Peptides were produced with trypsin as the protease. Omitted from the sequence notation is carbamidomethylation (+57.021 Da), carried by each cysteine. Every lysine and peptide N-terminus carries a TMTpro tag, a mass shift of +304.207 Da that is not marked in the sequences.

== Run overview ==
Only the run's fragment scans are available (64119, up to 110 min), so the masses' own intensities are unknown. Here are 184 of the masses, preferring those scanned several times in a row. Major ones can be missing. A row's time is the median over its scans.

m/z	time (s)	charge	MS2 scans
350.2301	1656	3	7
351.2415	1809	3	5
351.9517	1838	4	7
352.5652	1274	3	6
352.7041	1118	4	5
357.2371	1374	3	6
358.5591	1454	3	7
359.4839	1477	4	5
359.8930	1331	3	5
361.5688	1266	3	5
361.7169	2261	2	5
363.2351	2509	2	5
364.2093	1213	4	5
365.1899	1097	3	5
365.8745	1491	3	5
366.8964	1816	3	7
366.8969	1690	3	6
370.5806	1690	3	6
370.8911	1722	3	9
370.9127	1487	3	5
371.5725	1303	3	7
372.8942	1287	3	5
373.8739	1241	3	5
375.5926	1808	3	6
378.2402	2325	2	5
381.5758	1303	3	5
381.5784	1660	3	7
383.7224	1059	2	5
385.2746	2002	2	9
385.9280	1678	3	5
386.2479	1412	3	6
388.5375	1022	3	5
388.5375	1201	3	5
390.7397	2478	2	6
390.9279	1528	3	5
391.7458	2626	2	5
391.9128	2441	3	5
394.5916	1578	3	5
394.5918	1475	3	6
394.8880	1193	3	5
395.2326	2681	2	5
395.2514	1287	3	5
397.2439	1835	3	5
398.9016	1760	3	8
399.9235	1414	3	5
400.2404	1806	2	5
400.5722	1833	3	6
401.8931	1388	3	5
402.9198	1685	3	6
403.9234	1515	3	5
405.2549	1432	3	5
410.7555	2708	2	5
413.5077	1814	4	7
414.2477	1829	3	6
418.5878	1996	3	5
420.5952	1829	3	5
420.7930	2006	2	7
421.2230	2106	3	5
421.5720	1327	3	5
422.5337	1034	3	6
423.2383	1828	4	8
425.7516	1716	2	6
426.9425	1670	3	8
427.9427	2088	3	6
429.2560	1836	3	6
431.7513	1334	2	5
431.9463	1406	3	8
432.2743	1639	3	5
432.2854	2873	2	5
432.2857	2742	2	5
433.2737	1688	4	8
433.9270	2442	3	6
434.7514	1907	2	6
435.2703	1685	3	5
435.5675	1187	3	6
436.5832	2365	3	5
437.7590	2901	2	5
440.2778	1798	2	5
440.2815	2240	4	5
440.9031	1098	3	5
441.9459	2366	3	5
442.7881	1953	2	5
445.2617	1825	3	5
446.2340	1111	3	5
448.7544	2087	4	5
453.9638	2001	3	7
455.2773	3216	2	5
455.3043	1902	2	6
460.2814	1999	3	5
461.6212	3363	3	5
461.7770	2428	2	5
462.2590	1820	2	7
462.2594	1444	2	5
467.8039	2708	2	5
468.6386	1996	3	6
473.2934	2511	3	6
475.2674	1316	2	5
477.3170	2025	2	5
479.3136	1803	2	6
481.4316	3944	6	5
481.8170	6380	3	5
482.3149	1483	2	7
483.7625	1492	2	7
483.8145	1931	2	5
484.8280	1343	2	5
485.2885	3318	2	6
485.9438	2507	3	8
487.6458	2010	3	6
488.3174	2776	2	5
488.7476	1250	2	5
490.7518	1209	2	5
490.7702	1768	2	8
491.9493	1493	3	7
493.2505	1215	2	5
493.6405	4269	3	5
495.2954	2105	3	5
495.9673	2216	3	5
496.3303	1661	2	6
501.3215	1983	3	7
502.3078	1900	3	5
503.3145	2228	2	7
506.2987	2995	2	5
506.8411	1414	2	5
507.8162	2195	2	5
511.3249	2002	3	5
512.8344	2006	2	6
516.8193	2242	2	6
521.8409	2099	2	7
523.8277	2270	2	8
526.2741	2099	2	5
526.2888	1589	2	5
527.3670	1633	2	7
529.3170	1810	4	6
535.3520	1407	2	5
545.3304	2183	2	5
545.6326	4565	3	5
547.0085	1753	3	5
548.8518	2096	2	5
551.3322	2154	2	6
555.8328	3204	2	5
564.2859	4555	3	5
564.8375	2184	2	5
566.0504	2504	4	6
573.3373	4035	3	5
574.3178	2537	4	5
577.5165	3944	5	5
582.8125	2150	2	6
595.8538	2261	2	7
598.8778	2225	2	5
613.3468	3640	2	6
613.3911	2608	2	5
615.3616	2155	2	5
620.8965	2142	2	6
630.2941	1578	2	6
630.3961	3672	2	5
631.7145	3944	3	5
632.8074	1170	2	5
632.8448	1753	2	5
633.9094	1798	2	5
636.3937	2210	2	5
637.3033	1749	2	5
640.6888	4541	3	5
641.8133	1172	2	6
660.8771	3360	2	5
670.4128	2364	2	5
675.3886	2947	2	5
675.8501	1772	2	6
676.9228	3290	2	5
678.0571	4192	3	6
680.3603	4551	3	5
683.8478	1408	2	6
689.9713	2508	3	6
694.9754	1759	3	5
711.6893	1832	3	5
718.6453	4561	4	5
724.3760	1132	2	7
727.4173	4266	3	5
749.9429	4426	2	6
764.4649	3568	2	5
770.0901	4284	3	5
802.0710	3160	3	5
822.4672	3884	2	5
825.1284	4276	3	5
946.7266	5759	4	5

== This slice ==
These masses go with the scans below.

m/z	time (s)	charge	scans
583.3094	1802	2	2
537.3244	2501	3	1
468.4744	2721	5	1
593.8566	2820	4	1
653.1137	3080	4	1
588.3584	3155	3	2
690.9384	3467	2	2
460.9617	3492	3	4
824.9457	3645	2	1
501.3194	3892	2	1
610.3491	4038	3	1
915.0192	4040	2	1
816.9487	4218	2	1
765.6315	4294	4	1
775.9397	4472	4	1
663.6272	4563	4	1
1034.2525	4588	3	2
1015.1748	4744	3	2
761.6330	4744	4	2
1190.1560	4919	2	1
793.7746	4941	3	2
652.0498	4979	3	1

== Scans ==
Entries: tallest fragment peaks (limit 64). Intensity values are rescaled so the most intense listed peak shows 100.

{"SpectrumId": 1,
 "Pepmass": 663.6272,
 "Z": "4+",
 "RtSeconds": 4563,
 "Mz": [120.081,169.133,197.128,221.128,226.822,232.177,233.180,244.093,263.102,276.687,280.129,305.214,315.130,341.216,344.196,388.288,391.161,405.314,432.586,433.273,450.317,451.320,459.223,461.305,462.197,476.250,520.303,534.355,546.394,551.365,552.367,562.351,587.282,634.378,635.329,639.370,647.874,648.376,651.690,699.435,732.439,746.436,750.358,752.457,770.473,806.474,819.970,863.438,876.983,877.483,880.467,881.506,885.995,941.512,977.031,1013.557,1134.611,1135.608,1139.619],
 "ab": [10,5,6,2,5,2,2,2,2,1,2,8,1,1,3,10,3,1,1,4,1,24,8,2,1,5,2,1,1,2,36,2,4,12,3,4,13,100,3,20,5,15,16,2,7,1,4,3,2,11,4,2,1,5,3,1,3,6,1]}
Ion assignments:
451.320	y1+
552.367	y2+
276.687	y2++
699.435	y3+
770.473	y4+
1013.557	y6+
433.273	b1+
520.303	b2+
635.329	b3+
750.358	b4+
863.438	b5+
648.376	b6++
746.436	b8++
819.970	b9++
877.483	b10++
941.512	b11++
977.031	b12++
534.355	y2-H2O+
341.216	y3-H2O++
752.457	y4-H2O+
881.506	y5-NH3+
639.370	b6-H2O++
169.133	PV-CO internal
197.128	PV internal
244.093	DQ internal
263.102	FD internal
315.130	DQA internal
344.196	PVF internal
391.161	FDQ internal
459.223	PVFD internal
462.197	FDQA internal
546.394	LK internal
587.282	PVFDQ internal
120.081	Imm-F
305.214	cleaved tag
Proposed sequence: QSDDLKPVFDQAFTK [99%]

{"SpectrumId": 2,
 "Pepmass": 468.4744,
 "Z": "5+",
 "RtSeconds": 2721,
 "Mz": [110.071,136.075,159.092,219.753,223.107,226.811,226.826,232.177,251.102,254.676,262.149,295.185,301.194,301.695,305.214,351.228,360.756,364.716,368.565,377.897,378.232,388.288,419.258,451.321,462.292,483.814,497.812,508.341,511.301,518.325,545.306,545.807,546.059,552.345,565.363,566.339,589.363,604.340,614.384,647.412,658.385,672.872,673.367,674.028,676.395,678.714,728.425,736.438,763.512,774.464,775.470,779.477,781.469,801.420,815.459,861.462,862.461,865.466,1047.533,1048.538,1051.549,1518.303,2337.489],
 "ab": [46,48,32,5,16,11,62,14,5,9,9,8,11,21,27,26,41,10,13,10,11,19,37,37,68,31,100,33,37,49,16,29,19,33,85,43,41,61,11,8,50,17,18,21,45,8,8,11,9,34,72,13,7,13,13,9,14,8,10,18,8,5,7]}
Ion assignments:
360.756	y3++
511.301	y6++
604.340	y7++
672.872	y8++
801.420	y11++
462.292	b3++
497.812	b4++
566.339	b5++
377.897	b5+++
110.071	Imm-H
159.092	Imm-W
305.214	cleaved tag
378.232	b5+++ M+1
Proposed sequence: KGQ[+0.9840]AHWEGDIKR [95%]

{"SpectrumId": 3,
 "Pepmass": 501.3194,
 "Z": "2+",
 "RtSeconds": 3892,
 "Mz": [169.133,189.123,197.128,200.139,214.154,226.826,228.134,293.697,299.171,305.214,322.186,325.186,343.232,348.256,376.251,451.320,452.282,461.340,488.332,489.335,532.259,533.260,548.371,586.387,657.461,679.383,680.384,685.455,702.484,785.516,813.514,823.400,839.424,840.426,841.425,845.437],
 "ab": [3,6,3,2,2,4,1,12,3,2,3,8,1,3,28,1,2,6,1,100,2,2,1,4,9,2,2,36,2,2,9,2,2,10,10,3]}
Ion assignments:
189.123	y2+
376.251	b1+
489.335	b2+
586.387	b3+
685.455	b4+
813.514	b5+
299.171	y3-H2O+
348.256	a1+
461.340	a2+
657.461	a4+
785.516	a5+
169.133	PV-CO internal
197.128	PV internal
200.139	VQ-CO internal
228.134	VQ internal
325.186	PVQ internal
305.214	cleaved tag
Proposed sequence: AIPVQVA [95%]

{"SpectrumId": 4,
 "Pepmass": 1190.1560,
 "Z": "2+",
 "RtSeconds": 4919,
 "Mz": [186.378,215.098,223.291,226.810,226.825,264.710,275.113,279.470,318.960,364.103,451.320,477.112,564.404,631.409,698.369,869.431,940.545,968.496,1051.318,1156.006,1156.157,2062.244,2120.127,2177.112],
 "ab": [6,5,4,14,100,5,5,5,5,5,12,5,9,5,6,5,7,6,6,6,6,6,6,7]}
Ion assignments:
451.320	y1+
564.404	y2+
940.545	y5+
698.369	b3+
869.431	b5+
968.496	b6+
Proposed sequence: TYEGNVSITAVNFDLK [90%]

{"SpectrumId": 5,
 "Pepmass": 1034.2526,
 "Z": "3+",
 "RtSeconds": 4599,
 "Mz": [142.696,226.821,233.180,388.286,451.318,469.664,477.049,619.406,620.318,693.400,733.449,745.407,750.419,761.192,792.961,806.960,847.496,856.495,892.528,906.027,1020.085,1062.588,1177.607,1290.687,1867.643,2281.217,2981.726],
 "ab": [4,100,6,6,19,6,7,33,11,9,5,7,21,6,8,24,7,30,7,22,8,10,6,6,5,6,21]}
Ion assignments:
451.318	y1+
619.406	y3+
733.449	y4+
847.496	y5+
1062.588	y7+
1177.607	y8+
1290.687	y9+
620.318	b3+
693.400	b7++
750.419	b8++
806.960	b9++
856.495	b10++
906.027	b11++
1020.085	b13++
Proposed sequence: EADKLGYNLVVLDSQNNPAK [99%]

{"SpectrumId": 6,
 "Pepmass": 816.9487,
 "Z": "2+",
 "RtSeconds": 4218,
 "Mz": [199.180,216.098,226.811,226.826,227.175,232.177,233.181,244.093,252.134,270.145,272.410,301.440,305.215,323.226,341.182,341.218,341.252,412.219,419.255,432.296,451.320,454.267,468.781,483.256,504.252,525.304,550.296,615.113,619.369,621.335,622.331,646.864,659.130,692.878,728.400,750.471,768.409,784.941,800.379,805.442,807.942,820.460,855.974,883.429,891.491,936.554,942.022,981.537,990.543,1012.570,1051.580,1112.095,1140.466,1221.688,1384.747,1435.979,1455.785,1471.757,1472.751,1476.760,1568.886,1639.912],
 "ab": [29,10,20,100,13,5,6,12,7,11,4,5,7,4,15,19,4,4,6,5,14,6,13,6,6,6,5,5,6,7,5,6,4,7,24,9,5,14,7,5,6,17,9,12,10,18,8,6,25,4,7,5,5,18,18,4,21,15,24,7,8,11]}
Ion assignments:
451.320	y1+
750.471	y4+
1012.570	y6+
419.255	b1+
550.296	b2+
621.335	b3+
768.409	b4+
883.429	b5+
619.369	y3-H2O+
807.942	parent-H2O++
305.215	cleaved tag
Proposed sequence: NMAFDLGEK [90%]

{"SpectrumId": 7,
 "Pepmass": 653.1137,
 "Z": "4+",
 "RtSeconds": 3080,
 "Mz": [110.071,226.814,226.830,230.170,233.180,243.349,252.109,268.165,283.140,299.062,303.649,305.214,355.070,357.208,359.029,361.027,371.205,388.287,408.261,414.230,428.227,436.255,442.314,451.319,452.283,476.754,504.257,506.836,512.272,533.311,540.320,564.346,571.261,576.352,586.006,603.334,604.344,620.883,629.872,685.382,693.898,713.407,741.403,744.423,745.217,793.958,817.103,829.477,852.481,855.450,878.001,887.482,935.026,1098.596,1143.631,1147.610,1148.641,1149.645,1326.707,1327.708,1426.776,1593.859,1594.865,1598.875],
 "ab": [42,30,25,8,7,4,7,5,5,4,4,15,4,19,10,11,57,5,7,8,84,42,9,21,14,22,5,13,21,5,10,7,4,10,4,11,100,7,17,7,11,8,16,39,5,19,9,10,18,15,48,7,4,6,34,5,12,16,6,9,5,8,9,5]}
Ion assignments:
451.319	y1+
442.314	y2++
506.836	y3++
564.346	y4++
629.872	y5++
693.898	y6++
744.423	y7++
793.958	y8++
829.477	y9++
878.001	y10++
935.026	y11++
436.255	b1+
533.311	b2+
604.344	b3+
741.403	b4+
371.205	b4++
855.450	b5+
428.227	b5++
476.754	b6++
512.272	b7++
685.382	y6-NH3++
408.261	a1+
576.352	a3+
713.407	a4+
252.109	HN internal
268.165	PAV internal
283.140	NPA internal
110.071	Imm-H
305.214	cleaved tag
Proposed sequence: MPAHNPAVTQMDEKK [99%]

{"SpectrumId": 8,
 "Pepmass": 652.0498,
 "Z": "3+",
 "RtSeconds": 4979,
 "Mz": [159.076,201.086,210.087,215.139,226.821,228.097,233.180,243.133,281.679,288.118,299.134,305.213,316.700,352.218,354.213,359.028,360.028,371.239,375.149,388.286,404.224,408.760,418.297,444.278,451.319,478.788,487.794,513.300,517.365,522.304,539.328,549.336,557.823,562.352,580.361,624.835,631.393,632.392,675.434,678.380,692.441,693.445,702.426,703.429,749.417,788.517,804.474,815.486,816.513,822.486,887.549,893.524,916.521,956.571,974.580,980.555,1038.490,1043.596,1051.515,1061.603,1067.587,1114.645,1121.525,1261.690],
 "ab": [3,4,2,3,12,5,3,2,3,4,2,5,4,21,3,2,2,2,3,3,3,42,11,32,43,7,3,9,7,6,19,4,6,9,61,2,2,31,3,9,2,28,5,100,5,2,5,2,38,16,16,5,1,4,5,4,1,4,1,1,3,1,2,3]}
Ion assignments:
451.319	y1+
580.361	y2+
693.445	y3+
822.486	y4+
893.524	y5+
980.555	y6+
1067.587	y7+
418.297	b1+
517.365	b2+
632.392	b3+
703.429	b4+
816.513	b5+
887.549	b6+
974.580	b7+
1061.603	b8+
1261.690	b10+
562.352	y2-H2O+
281.679	y2-H2O++
675.434	y3-H2O+
804.474	y4-H2O+
956.571	b7-H2O+
1043.596	b8-H2O+
1114.645	b9-H2O+
788.517	a5+
159.076	AS internal
201.086	AE internal
215.139	EI-CO internal
243.133	EI internal
288.118	SAE internal
375.149	SSAE internal
305.213	cleaved tag
Proposed sequence: LVDALASSAEIEK [99%]

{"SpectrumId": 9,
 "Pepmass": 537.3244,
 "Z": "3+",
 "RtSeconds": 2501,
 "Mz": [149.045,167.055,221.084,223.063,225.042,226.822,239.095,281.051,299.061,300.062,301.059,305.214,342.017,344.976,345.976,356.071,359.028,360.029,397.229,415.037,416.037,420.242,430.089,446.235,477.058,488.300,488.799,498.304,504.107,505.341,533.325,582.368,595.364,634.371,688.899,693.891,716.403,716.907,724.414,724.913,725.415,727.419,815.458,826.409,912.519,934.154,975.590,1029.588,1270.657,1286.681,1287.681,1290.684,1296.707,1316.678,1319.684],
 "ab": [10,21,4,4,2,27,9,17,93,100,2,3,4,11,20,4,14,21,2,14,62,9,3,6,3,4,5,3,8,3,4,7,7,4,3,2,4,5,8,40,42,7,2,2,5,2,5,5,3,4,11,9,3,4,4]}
Ion assignments:
446.235	y4+
975.590	y6+
488.300	y6++
595.364	y8++
420.242	b1+
533.325	b2+
634.371	b3+
582.368	b5++
305.214	cleaved tag
488.799	y6++ M+1
Proposed sequence: DLTPKPSSR as its M+1 isotope [45%]

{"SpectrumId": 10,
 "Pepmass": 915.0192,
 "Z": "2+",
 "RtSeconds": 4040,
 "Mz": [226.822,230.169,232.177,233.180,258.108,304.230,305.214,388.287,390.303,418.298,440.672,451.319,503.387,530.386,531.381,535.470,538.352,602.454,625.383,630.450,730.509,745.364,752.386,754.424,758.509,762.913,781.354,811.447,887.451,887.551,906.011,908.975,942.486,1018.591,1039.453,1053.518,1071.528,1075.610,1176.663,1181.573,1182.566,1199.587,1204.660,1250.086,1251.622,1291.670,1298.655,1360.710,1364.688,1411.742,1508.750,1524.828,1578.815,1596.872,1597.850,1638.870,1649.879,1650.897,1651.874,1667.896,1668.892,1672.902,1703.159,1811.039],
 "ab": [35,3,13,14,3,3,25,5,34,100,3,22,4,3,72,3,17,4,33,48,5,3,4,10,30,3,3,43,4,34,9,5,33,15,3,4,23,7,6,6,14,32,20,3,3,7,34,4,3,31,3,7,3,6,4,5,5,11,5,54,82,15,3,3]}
Ion assignments:
451.319	y1+
538.352	y2+
625.383	y3+
754.424	y4+
811.447	y5+
942.486	y6+
1071.528	y7+
1199.587	y8+
1298.655	y9+
1411.742	y10+
418.298	b1+
531.381	b2+
630.450	b3+
758.509	b4+
887.551	b5+
1018.591	b6+
1075.610	b7+
1204.660	b8+
1053.518	y7-H2O+
1181.573	y8-H2O+
1182.566	y8-NH3+
1360.710	b10-H2O+
390.303	a1+
503.387	a2+
602.454	a3+
730.509	a4+
1176.663	a8+
906.011	parent-H2O++
258.108	QE internal
305.214	cleaved tag
Proposed sequence: IIVQEMGESSK [99%]

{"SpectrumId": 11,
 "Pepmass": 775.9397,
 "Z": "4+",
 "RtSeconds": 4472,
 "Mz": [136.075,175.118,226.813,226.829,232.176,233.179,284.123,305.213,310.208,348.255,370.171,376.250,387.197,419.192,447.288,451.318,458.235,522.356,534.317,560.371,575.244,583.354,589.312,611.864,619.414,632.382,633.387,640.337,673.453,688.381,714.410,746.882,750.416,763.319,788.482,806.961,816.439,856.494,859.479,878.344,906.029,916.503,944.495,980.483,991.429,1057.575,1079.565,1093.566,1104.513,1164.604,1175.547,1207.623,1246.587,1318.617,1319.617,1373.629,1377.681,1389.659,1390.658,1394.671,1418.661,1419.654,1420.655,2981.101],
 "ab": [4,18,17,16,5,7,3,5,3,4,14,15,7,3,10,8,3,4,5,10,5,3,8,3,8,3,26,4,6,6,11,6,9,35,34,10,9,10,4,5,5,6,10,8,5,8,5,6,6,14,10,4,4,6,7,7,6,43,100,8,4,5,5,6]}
The same neutral mass as scan 5, in a different charge state, but 2 min earlier. Shared peaks include scan 5's b8++, b9++, b10++, b11++, y1+ and y3+.
Ion assignments:
451.318	y1+
522.356	y2+
619.414	y3+
310.208	y3++
589.312	y8++
583.354	b5++
611.864	b6++
750.416	b8++
806.961	b9++
856.494	b10++
906.029	b11++
136.075	Imm-Y
305.213	cleaved tag
Proposed sequence: EADKLGYNLVVLDSQNNPAK [90%]

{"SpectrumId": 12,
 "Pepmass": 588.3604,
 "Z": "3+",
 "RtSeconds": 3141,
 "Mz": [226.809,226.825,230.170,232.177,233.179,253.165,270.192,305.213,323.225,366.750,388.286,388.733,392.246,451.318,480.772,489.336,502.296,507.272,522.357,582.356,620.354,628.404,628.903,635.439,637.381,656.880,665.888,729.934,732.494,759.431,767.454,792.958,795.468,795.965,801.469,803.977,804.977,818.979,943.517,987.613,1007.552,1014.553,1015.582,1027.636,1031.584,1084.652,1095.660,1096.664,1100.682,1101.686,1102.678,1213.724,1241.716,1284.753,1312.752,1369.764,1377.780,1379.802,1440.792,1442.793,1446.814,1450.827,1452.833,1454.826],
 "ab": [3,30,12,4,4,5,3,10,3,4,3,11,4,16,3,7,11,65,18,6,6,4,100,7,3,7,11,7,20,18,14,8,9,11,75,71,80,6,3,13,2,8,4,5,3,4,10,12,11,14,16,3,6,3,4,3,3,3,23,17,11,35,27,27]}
Ion assignments:
451.318	y1+
522.357	y2+
635.439	y3+
732.494	y4+
366.750	y4++
987.613	y7+
628.903	y9++
392.246	b1+
507.272	b2+
620.354	b3+
388.733	b4++
480.772	b6++
1031.584	b7+
1241.716	b9+
1312.752	b10+
656.880	b10++
759.431	b4-NH3+
943.517	b6-NH3+
1014.553	b7-NH3+
1213.724	a9+
1284.753	a10+
582.356	parent-H2O+++
305.213	cleaved tag
Proposed sequence: SDLRPSAPLAK [99%]

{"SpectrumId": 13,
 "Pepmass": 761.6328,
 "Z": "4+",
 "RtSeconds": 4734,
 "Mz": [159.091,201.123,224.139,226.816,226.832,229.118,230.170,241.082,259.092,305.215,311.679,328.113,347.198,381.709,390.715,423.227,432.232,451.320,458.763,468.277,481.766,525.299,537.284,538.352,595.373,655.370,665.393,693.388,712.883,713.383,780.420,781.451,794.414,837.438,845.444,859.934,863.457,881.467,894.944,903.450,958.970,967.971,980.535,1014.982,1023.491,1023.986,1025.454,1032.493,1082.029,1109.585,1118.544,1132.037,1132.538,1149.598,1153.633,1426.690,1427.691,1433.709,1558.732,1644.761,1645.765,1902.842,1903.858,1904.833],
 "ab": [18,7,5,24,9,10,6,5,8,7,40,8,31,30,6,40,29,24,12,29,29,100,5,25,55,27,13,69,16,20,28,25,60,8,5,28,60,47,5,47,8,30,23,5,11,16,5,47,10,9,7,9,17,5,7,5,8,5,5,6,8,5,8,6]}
Ion assignments:
451.320	y1+
538.352	y2+
595.373	y3+
781.451	y4+
1153.633	y7+
655.370	y8++
712.883	y9++
794.414	y10++
859.934	y11++
903.450	y12++
967.971	y13++
1032.493	y14++
1082.029	y15++
468.277	b1+
525.299	b2+
693.388	b4+
780.420	b5+
881.467	b6+
980.535	b7+
1109.585	b8+
1132.037	b17++
894.944	y12-NH3++
958.970	y13-H2O++
1023.491	y14-H2O++
1023.986	y14-NH3++
863.457	b6-H2O+
665.393	a4+
201.123	TV internal
229.118	VE internal
241.082	EE-H2O internal
259.092	EE internal
159.091	Imm-W
305.215	cleaved tag
713.383	y9++ M+1
1132.538	b17++ M+1
Proposed sequence: YGPASTVEESMYDRPFQWGSK [99%]

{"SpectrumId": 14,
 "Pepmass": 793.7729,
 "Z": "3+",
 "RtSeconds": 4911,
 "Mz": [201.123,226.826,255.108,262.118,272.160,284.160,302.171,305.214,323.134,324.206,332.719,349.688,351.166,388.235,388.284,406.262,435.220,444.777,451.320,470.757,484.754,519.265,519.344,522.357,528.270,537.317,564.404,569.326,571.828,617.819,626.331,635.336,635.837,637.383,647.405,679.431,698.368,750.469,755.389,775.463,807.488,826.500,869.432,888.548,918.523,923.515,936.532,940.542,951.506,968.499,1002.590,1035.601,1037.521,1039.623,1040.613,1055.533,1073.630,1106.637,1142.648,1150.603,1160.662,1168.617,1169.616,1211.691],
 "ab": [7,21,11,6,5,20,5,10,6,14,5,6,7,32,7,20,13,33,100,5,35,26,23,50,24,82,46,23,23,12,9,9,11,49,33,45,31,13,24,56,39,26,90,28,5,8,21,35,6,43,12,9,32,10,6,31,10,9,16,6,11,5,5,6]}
Same neutral mass as scan 4, at another charge and at about the same time. Recurring here: scan 4's b3+, b5+, b6+, y1+, y2+ and y5+.
Ion assignments:
451.320	y1+
564.404	y2+
679.431	y3+
826.500	y4+
940.542	y5+
1211.691	y8+
406.262	b1+
569.326	b2+
698.368	b3+
755.389	b4+
869.432	b5+
968.499	b6+
1055.533	b7+
1168.617	b8+
923.515	y5-NH3+
1037.521	b7-H2O+
1150.603	b8-H2O+
201.123	SI internal
262.118	NF internal
272.160	TAV internal
284.160	SIT-H2O internal
302.171	SIT internal
305.214	cleaved tag
1169.616	b8+ M+1
Proposed sequence: TYEGNVSITAVNFDLK [99%]
Another precursor seems to contribute: TLQQLNASIAVEGLDAK (3+, m/z 793.80): b2+ 519.344, y2+ 522.357, y3+ 637.383, b3+ 647.405, y4+ 750.469, b4+ 775.463, y5+ 807.488, b5+ 888.548, y6+ 936.532, b6+ 1002.590, y7+ 1035.601, b7+ 1073.630, y8+ 1106.637, b8+ 1160.662

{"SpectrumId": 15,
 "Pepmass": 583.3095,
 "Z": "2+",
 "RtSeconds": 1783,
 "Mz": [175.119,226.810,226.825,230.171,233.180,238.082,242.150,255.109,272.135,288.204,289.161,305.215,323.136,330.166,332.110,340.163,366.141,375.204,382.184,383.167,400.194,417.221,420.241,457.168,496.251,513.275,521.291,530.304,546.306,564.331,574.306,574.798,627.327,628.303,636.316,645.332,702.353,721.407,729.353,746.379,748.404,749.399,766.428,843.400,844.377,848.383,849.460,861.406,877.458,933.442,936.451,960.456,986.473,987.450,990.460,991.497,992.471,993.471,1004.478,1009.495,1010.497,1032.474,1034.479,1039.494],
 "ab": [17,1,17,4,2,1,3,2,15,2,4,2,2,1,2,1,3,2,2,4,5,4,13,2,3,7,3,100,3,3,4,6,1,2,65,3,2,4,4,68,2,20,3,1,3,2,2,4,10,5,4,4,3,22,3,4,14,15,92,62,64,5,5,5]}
Ion assignments:
175.119	y1+
289.161	y2+
417.221	y3+
530.304	y4+
645.332	y5+
746.379	y6+
420.241	b1+
521.291	b2+
636.316	b3+
749.399	b4+
877.458	b5+
991.497	b6+
272.135	y2-NH3+
400.194	y3-NH3+
513.275	y4-NH3+
627.327	y5-H2O+
628.303	y5-NH3+
729.353	y6-NH3+
721.407	a4+
849.460	a5+
574.306	parent-H2O++
574.798	parent-NH3++
242.150	LQ internal
330.166	TDL internal
305.215	cleaved tag
Proposed sequence: DTDLQNR [99%]

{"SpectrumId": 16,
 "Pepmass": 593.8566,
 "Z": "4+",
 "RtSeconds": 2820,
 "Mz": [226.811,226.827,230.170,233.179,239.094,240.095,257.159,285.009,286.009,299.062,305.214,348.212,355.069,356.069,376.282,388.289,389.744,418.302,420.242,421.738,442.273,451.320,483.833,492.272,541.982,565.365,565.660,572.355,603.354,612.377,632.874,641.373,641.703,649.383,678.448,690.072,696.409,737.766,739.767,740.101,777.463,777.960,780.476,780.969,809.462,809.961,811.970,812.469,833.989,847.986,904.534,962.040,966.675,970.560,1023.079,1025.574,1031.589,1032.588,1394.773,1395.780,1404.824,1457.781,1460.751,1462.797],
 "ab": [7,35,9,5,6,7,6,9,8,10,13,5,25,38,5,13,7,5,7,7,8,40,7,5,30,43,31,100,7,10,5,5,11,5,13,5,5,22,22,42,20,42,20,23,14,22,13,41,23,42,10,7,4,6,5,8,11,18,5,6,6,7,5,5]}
Ion assignments:
451.320	y1+
565.365	y2+
678.448	y3+
420.242	b1+
812.469	b9++
541.982	b9+++
847.986	b10++
565.660	b10+++
904.534	b11++
603.354	b11+++
641.373	b12+++
696.409	b7-NH3++
305.214	cleaved tag
641.703	b12+++ M+1
Proposed sequence: DKIRAESQSAINK [60%]

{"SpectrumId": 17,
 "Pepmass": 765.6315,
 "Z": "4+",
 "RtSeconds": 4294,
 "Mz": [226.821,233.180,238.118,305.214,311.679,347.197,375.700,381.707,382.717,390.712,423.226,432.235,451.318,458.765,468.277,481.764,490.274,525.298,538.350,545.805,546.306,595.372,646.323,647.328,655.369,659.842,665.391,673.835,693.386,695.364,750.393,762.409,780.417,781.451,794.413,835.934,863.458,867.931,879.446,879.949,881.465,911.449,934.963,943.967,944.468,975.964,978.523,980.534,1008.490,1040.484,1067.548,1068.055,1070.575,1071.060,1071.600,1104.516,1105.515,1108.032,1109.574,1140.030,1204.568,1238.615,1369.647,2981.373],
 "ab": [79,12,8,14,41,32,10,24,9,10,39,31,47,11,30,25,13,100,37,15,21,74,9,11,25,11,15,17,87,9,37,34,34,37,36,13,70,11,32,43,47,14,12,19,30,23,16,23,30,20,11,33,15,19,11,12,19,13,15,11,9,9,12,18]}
Against scan 13, this peptide measures about 15.99 Da heavier. Recurring here: scan 13's b7+, b8+, y1+, y2+, y3+, y4+, y8++ and y10++. Shifted by that mass, divided by the ion's charge: that scan's b17++ to 1140.030, y11++ to 867.931, y12++ to 911.449, y13++ to 975.964, y14++ to 1040.484.
Ion assignments:
451.318	y1+
538.350	y2+
595.372	y3+
781.451	y4+
655.369	y8++
794.413	y10++
867.931	y11++
911.449	y12++
975.964	y13++
1040.484	y14++
468.277	b1+
525.298	b2+
693.386	b4+
780.417	b5+
881.465	b6+
980.534	b7+
1109.574	b8+
1238.615	b9+
1140.030	b17++
382.717	y4-NH3++
835.934	y11-CH4SO++
879.446	y12-CH4SO++
943.967	y13-CH4SO++
1008.490	y14-CH4SO++
762.409	b5-H2O+
863.458	b6-H2O+
665.391	a4+
305.214	cleaved tag
879.949	y12-CH4SO++ M+1
944.468	y13-CH4SO++ M+1
Proposed sequence: YGPASTVEESM[+15.9949]YDRPFQWGSK [99%]

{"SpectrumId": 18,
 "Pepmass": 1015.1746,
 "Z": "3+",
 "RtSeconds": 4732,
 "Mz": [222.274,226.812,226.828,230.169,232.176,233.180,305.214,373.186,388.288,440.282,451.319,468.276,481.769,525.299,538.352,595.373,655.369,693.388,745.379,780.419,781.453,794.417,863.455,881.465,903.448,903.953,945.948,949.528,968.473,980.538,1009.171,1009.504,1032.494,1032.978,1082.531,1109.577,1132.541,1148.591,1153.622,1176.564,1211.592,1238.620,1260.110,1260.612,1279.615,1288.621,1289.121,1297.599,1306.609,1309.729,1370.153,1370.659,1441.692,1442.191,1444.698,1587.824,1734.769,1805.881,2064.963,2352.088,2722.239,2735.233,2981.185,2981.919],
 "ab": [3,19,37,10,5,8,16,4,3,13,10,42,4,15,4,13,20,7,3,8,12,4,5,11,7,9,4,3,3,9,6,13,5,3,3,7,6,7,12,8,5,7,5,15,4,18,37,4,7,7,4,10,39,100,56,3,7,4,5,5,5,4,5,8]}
The same neutral mass as scan 13, in a different charge state and at about the same time. Recurring here: that scan's y2+, y3+, y4+, y7+, y8++, y10++, y12++ and y14++.
Ion assignments:
451.319	y1+
538.352	y2+
595.373	y3+
781.453	y4+
1153.622	y7+
1309.729	y8+
655.369	y8++
1587.824	y10+
794.417	y10++
1805.881	y12+
903.448	y12++
1032.494	y14++
1132.541	y16++
1211.592	y18++
1260.110	y19++
1288.621	y20++
468.276	b1+
525.299	b2+
693.388	b4+
780.419	b5+
881.465	b6+
980.538	b7+
1109.577	b8+
1238.620	b9+
1734.769	b13+
945.948	b14++
1279.615	y20-H2O++
863.455	b6-H2O+
440.282	a1+
1009.171	parent-H2O+++
1009.504	parent-NH3+++
373.186	PFQ internal
305.214	cleaved tag
903.953	y12++ M+1
1260.612	y19++ M+1
1289.121	y20++ M+1
Proposed sequence: YGPASTVEESMYDRPFQWGSK [99%]

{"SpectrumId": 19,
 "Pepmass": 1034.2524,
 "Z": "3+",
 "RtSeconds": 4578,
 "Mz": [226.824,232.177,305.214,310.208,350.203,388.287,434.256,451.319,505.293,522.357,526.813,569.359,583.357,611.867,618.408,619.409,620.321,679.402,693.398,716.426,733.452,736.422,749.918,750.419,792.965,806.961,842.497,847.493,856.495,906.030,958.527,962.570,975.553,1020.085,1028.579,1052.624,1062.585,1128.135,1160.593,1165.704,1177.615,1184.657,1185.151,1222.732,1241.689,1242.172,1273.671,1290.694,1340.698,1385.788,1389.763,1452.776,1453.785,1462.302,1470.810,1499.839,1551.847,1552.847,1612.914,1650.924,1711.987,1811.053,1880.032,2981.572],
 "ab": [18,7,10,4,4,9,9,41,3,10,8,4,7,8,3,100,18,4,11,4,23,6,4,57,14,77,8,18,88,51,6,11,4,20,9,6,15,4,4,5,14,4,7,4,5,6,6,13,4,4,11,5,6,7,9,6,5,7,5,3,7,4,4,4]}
Same precursor as scan 5 and at about the same time. Shared peaks include scan 5's b13++, y1+, y3+, y4+, y5+, y7+, y8+ and y9+.
Ion assignments:
451.319	y1+
522.357	y2+
619.409	y3+
310.208	y3++
733.452	y4+
847.493	y5+
975.553	y6+
1062.585	y7+
1177.615	y8+
1290.694	y9+
1389.763	y10+
434.256	b1+
505.293	b2+
620.321	b3+
1052.624	b4+
526.813	b4++
1165.704	b5+
583.357	b5++
1222.732	b6+
611.867	b6++
1385.788	b7+
693.398	b7++
1499.839	b8+
750.419	b8++
1612.914	b9+
806.961	b9++
1711.987	b10+
856.495	b10++
1811.053	b11+
906.030	b11++
962.570	b12++
1020.085	b13++
1184.657	b16++
716.426	y4-NH3+
958.527	y6-NH3+
1160.593	y8-NH3+
1273.671	y9-NH3+
1470.810	y11-H2O+
1028.579	parent-NH3+++
305.214	cleaved tag
1185.151	b16++ M+1
Proposed sequence: EADKLGYNLVVLDSQNNPAK [99%]

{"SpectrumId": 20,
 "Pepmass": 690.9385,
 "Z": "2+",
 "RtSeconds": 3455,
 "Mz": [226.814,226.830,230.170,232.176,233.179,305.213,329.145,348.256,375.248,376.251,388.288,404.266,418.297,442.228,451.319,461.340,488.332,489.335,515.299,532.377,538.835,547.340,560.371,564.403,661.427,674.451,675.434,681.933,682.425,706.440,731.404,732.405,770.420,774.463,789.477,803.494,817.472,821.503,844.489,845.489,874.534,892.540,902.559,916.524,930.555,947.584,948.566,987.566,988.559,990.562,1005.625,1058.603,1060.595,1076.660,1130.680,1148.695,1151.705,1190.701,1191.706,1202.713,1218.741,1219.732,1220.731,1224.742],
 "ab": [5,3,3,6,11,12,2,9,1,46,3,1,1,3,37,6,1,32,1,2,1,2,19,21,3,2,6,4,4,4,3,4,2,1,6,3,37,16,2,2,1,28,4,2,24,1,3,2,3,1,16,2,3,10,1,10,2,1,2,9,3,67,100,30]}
Ion assignments:
451.319	y1+
564.403	y2+
821.503	y4+
892.540	y5+
1005.625	y6+
376.251	b1+
489.335	b2+
560.371	b3+
817.472	b5+
930.555	b6+
674.451	y3-H2O+
675.434	y3-NH3+
803.494	y4-H2O+
874.534	y5-H2O+
348.256	a1+
461.340	a2+
532.377	a3+
789.477	a5+
902.559	a6+
681.933	parent-H2O++
682.425	parent-NH3++
329.145	AEQ internal
442.228	IAEQ internal
305.213	cleaved tag
Proposed sequence: AIAEQLK [95%]

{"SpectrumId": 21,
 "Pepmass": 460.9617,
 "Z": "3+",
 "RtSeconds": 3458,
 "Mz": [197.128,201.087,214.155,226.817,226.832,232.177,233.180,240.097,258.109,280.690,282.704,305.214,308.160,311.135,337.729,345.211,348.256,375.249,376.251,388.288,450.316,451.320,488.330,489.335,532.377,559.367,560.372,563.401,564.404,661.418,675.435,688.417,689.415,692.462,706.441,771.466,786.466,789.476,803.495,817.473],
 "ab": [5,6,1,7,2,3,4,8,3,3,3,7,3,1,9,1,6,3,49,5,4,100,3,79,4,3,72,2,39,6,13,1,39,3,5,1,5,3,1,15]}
The same neutral mass as scan 20, at another charge and at about the same time. The peaks in common include scan 20's b1+, b2+, b3+, b5+, y1+ and y2+.
Ion assignments:
451.320	y1+
564.404	y2+
282.704	y2++
692.462	y3+
376.251	b1+
489.335	b2+
560.372	b3+
689.415	b4+
817.473	b5+
675.435	y3-NH3+
803.495	y4-H2O+
348.256	a1+
532.377	a3+
661.418	a4+
789.476	a5+
201.087	AE internal
240.097	EQ-H2O internal
258.109	EQ internal
305.214	cleaved tag
Proposed sequence: AIAEQLK [98%]

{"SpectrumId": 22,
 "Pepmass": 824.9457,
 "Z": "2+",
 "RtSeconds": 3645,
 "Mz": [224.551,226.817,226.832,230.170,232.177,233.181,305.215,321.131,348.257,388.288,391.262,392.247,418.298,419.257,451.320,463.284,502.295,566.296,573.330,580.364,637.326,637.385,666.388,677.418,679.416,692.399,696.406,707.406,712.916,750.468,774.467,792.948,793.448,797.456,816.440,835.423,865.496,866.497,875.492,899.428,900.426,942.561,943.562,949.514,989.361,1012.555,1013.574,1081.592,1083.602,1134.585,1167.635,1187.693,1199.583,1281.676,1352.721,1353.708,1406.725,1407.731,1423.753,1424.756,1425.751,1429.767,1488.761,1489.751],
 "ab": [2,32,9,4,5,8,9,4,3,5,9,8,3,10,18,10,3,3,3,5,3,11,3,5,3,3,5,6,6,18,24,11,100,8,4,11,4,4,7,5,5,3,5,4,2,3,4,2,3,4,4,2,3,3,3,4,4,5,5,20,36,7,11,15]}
Against scan 6, this peptide measures about 15.99 Da heavier. Recurring here: scan 6's b1+, y1+, y4+ and y6+. Shifted by that mass: scan 6's b2+ to 566.296, b3+ to 637.326, b5+ to 899.428.
Ion assignments:
451.320	y1+
580.364	y2+
637.385	y3+
750.468	y4+
865.496	y5+
1012.555	y6+
1083.602	y7+
419.257	b1+
566.296	b2+
637.326	b3+
899.428	b5+
502.295	b2-CH4SO+
573.330	b3-CH4SO+
835.423	b5-CH4SO+
391.262	a1+
792.948	parent-CH4SO++
816.440	parent-NH3++
305.215	cleaved tag
866.497	y5+ M+1
900.426	b5+ M+1
Proposed sequence: NM[+15.9949]AFDLGEK [99%]
Another precursor seems to contribute: SAPFPAPPEK (2+, m/z 824.98): b2+ 463.284, y3+ 677.418, b4+ 707.406, y4+ 774.467, b6+ 875.492, y6+ 942.561

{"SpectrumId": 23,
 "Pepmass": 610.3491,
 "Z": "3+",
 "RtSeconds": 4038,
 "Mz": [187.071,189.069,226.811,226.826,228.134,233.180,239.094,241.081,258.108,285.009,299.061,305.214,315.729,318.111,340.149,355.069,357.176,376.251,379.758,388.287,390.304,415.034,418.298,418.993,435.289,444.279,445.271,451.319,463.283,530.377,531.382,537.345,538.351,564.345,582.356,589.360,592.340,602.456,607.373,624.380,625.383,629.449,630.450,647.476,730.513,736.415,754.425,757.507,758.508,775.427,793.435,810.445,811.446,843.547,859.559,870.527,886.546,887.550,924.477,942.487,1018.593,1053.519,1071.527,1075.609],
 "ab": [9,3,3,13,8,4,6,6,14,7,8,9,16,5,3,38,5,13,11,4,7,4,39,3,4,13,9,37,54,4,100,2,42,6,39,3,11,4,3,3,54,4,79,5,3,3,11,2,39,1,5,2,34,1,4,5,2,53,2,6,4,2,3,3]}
The same neutral mass as scan 10, in a different charge state and at about the same time. Recurring here: scan 10's b7+, y1+, y2+, y3+, y4+, y5+, y6+ and y7+.
Ion assignments:
451.319	y1+
538.351	y2+
625.383	y3+
754.425	y4+
811.446	y5+
942.487	y6+
1071.527	y7+
418.298	b1+
531.382	b2+
630.450	b3+
758.508	b4+
887.550	b5+
1018.593	b6+
1075.609	b7+
607.373	y3-H2O+
736.415	y4-H2O+
793.435	y5-H2O+
924.477	y6-H2O+
1053.519	y7-H2O+
870.527	b5-NH3+
390.304	a1+
602.456	a3+
730.513	a4+
859.559	a5+
187.071	GE internal
189.069	MG internal
228.134	VQ internal
258.108	QE internal
318.111	EMG internal
357.176	VQE internal
305.214	cleaved tag
Proposed sequence: IIVQEMGESSK [99%]

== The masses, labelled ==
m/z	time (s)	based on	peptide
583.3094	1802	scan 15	DTDLQNR
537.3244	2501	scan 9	DLTPKPSSR as its M+1 isotope (only a guess)
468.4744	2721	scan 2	KGQ[+0.9840]AHWEGDIKR
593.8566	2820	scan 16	DKIRAESQSAINK (uncertain)
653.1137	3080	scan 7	MPAHNPAVTQMDEKK
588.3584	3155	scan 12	SDLRPSAPLAK
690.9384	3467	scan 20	AIAEQLK
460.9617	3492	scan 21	AIAEQLK
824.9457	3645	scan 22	NM[+15.9949]AFDLGEK
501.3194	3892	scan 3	AIPVQVA
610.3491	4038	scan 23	IIVQEMGESSK
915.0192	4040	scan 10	IIVQEMGESSK
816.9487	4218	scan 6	NMAFDLGEK
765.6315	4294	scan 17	YGPASTVEESM[+15.9949]YDRPFQWGSK
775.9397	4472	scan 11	EADKLGYNLVVLDSQNNPAK
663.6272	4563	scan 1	QSDDLKPVFDQAFTK
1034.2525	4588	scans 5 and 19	EADKLGYNLVVLDSQNNPAK
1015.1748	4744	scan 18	YGPASTVEESMYDRPFQWGSK
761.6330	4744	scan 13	YGPASTVEESMYDRPFQWGSK
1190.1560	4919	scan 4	TYEGNVSITAVNFDLK
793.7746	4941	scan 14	TYEGNVSITAVNFDLK
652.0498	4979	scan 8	LVDALASSAEIEK